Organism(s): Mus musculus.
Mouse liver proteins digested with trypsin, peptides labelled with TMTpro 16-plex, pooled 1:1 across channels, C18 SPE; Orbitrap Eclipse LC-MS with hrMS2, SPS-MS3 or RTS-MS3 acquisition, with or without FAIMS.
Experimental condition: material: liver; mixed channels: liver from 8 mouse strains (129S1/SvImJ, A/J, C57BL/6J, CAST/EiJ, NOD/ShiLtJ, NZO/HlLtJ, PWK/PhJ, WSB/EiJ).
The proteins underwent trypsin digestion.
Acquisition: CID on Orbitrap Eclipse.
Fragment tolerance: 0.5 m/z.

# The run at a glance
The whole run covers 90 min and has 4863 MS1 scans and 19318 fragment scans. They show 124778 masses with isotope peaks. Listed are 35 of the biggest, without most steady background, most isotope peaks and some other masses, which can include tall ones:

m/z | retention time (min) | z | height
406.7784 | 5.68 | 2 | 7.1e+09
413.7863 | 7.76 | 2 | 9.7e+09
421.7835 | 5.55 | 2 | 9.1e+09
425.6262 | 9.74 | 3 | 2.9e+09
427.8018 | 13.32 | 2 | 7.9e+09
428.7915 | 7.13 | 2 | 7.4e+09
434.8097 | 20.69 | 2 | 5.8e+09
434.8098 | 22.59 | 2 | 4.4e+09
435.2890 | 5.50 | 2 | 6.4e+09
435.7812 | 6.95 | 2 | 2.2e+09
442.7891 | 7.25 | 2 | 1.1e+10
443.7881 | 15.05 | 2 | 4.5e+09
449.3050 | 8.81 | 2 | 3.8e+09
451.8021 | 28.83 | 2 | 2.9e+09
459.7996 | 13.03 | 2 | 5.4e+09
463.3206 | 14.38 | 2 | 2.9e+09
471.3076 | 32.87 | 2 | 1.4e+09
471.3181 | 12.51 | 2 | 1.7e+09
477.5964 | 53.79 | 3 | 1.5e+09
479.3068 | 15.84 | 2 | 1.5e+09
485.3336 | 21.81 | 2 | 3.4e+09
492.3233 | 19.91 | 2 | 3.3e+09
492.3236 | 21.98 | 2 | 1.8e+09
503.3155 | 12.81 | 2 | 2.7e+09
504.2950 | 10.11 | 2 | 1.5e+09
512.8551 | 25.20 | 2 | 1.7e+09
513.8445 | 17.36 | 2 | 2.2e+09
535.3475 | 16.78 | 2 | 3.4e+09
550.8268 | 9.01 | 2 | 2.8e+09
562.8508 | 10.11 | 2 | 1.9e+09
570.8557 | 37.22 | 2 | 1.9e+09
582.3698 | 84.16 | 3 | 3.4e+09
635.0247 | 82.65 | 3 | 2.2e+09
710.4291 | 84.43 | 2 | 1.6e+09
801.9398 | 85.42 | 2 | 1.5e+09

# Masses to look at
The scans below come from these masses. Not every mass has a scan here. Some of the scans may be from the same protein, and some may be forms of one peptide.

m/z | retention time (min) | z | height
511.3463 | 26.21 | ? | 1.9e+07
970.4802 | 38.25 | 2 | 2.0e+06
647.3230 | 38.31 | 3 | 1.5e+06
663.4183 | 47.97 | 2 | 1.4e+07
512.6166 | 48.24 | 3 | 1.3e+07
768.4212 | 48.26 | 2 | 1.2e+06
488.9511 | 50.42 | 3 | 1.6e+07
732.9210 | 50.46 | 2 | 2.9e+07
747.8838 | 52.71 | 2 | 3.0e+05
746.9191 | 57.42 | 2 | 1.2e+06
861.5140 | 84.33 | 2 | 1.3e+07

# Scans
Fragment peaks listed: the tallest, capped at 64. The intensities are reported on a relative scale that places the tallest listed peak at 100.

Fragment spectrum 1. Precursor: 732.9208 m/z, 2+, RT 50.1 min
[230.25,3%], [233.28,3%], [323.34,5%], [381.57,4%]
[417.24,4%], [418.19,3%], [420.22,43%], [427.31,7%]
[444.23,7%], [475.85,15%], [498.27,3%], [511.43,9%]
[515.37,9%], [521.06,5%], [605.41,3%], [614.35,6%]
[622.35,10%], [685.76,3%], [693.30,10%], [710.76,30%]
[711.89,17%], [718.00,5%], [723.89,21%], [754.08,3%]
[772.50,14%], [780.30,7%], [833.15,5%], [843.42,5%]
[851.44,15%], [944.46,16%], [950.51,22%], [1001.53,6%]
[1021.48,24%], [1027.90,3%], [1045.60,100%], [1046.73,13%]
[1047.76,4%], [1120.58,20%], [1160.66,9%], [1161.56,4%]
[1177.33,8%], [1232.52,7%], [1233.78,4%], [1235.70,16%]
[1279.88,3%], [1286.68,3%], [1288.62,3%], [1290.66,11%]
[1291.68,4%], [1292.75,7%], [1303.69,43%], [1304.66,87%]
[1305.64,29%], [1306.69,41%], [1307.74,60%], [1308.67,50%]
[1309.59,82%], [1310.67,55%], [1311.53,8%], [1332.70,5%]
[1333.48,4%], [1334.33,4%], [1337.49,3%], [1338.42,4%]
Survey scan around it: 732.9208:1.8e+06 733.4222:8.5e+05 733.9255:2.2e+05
Best match: [+304.2071]-DTTASAVAVGLR (0.99)
Protein: Trifunctional enzyme subunit alpha, mitochondrial (Hadha, Q8BMS1)
Peak identities: 1045.60 -> y11, 420.22 -> b1, 1021.48 -> b8, 950.51 -> b7, 723.89 -> parent-H2O^2, 1120.58 -> b9, 944.46 -> y10, 851.44 -> b6, 772.50 -> y8, 1046.73 -> y11 isotope, 1290.66 -> b11, 693.30 -> b4, 622.35 -> b3, 515.37 -> y5, 780.30 -> b5, 427.31 -> y4-NH3, 444.23 -> y4, 614.35 -> y6, 843.42 -> y9, 1291.68 -> b11 isotope, 498.27 -> y5-NH3

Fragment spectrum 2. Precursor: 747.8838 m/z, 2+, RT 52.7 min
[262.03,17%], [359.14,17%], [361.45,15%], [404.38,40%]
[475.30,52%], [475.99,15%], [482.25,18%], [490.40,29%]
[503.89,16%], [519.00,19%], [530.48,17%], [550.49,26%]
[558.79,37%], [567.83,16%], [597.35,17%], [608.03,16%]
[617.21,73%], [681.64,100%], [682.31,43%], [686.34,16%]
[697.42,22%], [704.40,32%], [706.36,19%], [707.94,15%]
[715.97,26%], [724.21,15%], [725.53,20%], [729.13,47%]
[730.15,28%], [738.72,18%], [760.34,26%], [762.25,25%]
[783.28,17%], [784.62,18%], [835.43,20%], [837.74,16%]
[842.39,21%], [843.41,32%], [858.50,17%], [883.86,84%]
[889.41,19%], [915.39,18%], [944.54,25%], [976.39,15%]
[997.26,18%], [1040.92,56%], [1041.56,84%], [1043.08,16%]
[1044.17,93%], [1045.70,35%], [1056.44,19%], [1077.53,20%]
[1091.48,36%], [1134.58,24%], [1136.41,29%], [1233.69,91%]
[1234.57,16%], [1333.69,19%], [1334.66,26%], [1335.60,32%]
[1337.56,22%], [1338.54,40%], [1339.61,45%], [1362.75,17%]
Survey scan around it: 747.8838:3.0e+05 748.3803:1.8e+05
Best match: [+304.2071]-VNLEESTGVEN (0.99)
Protein: Sec1 family domain-containing protein 1 (Scfd1, Q8BRF7)
Peak identities: 1233.69 -> b9, 404.38 -> b1, 1091.48 -> y10, 490.40 -> a2, 760.34 -> b4, 1134.58 -> b8, 1077.53 -> b7, 889.41 -> b5, 519.00 -> y5, 738.72 -> parent-H2O^2, 262.03 -> y2, 1362.75 -> b10, 1234.57 -> b9 isotope, 976.39 -> b6

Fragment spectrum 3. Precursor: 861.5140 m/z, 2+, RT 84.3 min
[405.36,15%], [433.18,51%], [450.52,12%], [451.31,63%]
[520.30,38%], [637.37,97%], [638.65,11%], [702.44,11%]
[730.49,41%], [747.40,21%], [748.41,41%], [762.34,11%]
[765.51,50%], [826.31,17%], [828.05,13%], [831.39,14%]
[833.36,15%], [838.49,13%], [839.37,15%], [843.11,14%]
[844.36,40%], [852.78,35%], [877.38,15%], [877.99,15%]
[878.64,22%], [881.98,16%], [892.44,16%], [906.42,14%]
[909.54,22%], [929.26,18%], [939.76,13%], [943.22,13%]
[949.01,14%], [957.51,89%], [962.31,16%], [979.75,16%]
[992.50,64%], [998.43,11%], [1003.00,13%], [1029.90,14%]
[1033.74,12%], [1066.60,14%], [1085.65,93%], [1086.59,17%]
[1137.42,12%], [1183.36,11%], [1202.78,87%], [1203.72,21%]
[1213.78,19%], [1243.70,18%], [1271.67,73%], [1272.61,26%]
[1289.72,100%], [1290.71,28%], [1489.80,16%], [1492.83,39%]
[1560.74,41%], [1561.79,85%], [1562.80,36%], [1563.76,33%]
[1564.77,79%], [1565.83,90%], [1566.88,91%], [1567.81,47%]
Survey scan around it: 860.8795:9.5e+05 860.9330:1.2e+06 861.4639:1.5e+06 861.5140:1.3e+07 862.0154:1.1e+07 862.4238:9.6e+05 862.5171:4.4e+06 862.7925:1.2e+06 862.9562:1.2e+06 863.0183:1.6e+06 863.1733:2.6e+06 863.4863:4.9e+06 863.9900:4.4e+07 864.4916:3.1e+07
Best match: [+304.2071]-QSPINIQWK[+304.2071] (0.99)
Protein: Carbonic anhydrase 5A, mitochondrial (Ca5a, P23589)
Peak identities: 1289.72 -> y8, 637.37 -> y2, 1085.65 -> b7, 957.51 -> b6, 1202.78 -> y7, 1271.67 -> b8, 992.50 -> y5, 451.31 -> y1, 433.18 -> b1, 765.51 -> y3, 730.49 -> b4, 748.41 -> y3-NH3, 844.36 -> b5, 520.30 -> b2, 852.78 -> parent-H2O^2, 1290.71 -> y8 isotope, 1272.61 -> b8 isotope, 878.64 -> y4, 747.40 -> y3-H2O, 1203.72 -> y7 isotope, 1243.70 -> a8, 1086.59 -> b7 isotope, 405.36 -> a1, 702.44 -> a4

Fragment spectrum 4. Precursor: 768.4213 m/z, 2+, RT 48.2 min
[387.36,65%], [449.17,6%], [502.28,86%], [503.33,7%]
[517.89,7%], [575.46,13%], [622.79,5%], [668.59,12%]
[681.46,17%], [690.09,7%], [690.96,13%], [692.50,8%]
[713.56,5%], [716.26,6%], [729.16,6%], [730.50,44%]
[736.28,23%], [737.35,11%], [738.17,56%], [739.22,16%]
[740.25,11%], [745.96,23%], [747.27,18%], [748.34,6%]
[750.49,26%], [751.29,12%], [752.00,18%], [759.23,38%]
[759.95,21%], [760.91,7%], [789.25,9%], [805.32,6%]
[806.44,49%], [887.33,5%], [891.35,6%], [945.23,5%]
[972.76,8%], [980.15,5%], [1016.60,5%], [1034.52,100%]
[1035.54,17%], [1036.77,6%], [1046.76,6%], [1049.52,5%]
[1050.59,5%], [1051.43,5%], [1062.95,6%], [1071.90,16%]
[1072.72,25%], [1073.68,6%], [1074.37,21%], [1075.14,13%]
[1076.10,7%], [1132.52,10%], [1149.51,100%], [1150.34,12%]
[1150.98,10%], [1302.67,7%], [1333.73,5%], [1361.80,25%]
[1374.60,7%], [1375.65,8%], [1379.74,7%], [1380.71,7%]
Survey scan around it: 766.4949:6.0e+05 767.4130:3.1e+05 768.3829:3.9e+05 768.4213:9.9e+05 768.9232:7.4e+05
Best match: [+304.2071]-TREDLDDLVR (0.95)
Protein: L-xylulose reductase (Dcxr, Q91X52)
Peak identities: 1034.52 -> b6, 1149.51 -> b7, 502.28 -> y4, 387.36 -> y3, 806.44 -> b4, 730.50 -> y6, 759.23 -> parent-H2O^2, 1361.80 -> b9, 681.46 -> b9^2, 1035.54 -> b6 isotope, 575.46 -> b7^2, 1150.34 -> b7 isotope, 1132.52 -> b7-NH3, 789.25 -> b4-NH3, 503.33 -> y4 isotope, 1333.73 -> a9, 1016.60 -> b6-H2O

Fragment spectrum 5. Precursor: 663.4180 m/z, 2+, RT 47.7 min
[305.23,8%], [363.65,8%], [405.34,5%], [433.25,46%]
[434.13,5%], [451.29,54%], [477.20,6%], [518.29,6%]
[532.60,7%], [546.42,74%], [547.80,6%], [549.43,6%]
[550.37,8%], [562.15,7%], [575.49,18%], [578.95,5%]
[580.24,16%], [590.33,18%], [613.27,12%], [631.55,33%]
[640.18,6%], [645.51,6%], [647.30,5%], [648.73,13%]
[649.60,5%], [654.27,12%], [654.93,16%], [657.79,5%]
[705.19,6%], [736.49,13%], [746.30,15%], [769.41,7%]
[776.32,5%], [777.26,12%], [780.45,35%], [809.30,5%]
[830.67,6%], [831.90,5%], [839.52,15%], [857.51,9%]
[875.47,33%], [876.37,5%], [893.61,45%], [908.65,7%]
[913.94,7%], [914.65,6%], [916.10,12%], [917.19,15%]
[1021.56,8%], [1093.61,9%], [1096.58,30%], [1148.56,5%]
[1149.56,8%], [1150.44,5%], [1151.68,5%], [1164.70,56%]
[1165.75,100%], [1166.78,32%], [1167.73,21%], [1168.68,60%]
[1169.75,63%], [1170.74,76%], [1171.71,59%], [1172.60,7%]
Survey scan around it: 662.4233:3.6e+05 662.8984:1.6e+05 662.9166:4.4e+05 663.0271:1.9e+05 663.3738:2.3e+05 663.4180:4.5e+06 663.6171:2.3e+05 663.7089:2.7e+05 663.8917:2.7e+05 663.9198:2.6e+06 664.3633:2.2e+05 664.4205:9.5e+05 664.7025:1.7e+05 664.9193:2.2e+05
Best match: [+304.2071]-TALGEVK[+304.2071] (0.80); alternatively [+304.2071]-GDLVSVK[+304.2071] (0.05)
The evidence is split between these peptides.
Protein: 2-oxo-4-hydroxy-4-carboxy-5-ureidoimidazoline decarboxylase (Urad, Q283N4), if the peptide is right
Peak identities under the best match: 451.29 -> y1, 433.25 -> y1-H2O, 875.47 -> b6, 590.33 -> b3, 736.49 -> y4, 654.27 -> parent-H2O^2, 857.51 -> b6-H2O, 550.37 -> y2, 477.20 -> b2, 434.13 -> y1-H2O isotope, 776.32 -> b5, 647.30 -> b4, 876.37 -> b6 isotope

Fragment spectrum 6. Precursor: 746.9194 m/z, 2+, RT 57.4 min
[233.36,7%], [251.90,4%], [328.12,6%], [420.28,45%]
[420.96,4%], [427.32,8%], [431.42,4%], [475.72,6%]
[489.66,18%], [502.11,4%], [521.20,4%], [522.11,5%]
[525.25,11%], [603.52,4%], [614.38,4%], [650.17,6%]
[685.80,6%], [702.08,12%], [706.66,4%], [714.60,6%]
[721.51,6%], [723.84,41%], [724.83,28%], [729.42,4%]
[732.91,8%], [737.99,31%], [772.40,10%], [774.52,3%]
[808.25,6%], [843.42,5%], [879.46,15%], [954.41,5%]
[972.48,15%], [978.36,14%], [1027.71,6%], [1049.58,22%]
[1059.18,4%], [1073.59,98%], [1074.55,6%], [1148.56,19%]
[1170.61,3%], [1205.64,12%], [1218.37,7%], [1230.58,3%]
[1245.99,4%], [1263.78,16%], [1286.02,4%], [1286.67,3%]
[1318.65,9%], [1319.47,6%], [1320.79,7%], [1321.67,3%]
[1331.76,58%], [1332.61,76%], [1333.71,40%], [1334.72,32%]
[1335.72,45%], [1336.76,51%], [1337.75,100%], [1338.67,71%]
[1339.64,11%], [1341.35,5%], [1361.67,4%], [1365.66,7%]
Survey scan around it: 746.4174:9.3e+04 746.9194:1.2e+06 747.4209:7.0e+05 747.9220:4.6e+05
Compared with scan 1, this peptide measures about 28.00 Da heavier. Recurring here: scan 1's b1, y6, y8 and y9. Moved by the same mass: that scan's b4 to 721.51, b5 to 808.25, b6 to 879.46, b7 to 978.36, b8 to 1049.58.
Best match: [+304.2071]-DTT[+27.9949]ASAVAVGLR (0.90)
Protein: Trifunctional enzyme subunit alpha, mitochondrial (Hadha, Q8BMS1)
Peak identities: 1073.59 -> y11, 420.28 -> b1, 737.99 -> parent-H2O^2, 1049.58 -> b8, 1148.56 -> b9, 879.46 -> b6, 972.48 -> y10, 978.36 -> b7, 1205.64 -> b10, 772.40 -> y8, 1318.65 -> b11, 427.32 -> y4-NH3, 1074.55 -> y11 isotope, 721.51 -> b4, 1319.47 -> b11 isotope, 808.25 -> b5, 328.12 -> y3-NH3, 843.42 -> y9, 614.38 -> y6, 521.20 -> b2

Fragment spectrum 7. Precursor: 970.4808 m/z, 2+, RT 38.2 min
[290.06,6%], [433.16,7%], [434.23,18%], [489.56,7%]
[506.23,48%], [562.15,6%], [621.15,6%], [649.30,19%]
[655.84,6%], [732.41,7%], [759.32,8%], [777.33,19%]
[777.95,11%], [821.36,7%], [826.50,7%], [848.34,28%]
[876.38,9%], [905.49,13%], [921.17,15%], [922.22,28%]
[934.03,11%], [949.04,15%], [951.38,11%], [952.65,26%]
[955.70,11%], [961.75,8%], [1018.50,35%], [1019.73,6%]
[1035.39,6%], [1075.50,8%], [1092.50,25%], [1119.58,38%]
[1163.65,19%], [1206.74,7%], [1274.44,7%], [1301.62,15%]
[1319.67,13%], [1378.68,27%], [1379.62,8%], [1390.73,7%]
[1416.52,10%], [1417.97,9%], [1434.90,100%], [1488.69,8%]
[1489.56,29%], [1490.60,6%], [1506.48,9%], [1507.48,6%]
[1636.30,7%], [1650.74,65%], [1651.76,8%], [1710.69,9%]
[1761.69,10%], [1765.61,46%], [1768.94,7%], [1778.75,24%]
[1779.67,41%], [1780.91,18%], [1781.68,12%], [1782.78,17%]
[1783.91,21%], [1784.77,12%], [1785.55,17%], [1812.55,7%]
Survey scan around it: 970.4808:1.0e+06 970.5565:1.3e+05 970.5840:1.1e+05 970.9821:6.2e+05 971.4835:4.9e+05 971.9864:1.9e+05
Best match: [+304.2071]-EQSQAGLTSLDTDDR (0.99)
Protein: 2-oxo-4-hydroxy-4-carboxy-5-ureidoimidazoline decarboxylase (Urad, Q283N4)
Peak identities: 1434.90 -> b11, 1650.74 -> b13, 506.23 -> y4, 1765.61 -> b14, 1119.58 -> b8, 1018.50 -> b7, 1489.56 -> y14-NH3, 848.34 -> b5, 1378.68 -> y13, 1092.50 -> y10, 777.33 -> b4, 1163.65 -> y11, 649.30 -> b3, 434.23 -> b1, 1301.62 -> b10-H2O, 905.49 -> b6, 1319.67 -> b10, 1075.50 -> y10-NH3, 1488.69 -> y14-H2O, 1379.62 -> y13 isotope, 1651.76 -> b13 isotope, 961.75 -> parent-H2O^2, 759.32 -> b4-H2O, 1206.74 -> b9, 1274.44 -> y12-NH3, 821.36 -> y7, 562.15 -> b2, 621.15 -> y5, 290.06 -> y2, 1490.60 -> y14-NH3 isotope, 1035.39 -> y9

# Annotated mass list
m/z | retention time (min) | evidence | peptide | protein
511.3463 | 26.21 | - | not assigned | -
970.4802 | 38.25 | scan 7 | [+304.2071]-EQSQAGLTSLDTDDR | Urad
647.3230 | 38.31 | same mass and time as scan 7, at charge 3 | [+304.2071]-EQSQAGLTSLDTDDR | Urad
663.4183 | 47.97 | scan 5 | [+304.2071]-TALGEVK[+304.2071] (uncertain) | Urad, if the peptide is right
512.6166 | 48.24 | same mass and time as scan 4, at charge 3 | [+304.2071]-TREDLDDLVR | Dcxr
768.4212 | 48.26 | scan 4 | [+304.2071]-TREDLDDLVR | Dcxr
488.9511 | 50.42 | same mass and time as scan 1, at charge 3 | [+304.2071]-DTTASAVAVGLR | Hadha
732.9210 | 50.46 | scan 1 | [+304.2071]-DTTASAVAVGLR | Hadha
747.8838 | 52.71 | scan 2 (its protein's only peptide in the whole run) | [+304.2071]-VNLEESTGVEN | Scfd1 (rests on one peptide)
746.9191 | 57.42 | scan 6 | [+304.2071]-DTT[+27.9949]ASAVAVGLR | Hadha
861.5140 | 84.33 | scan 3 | [+304.2071]-QSPINIQWK[+304.2071] | Ca5a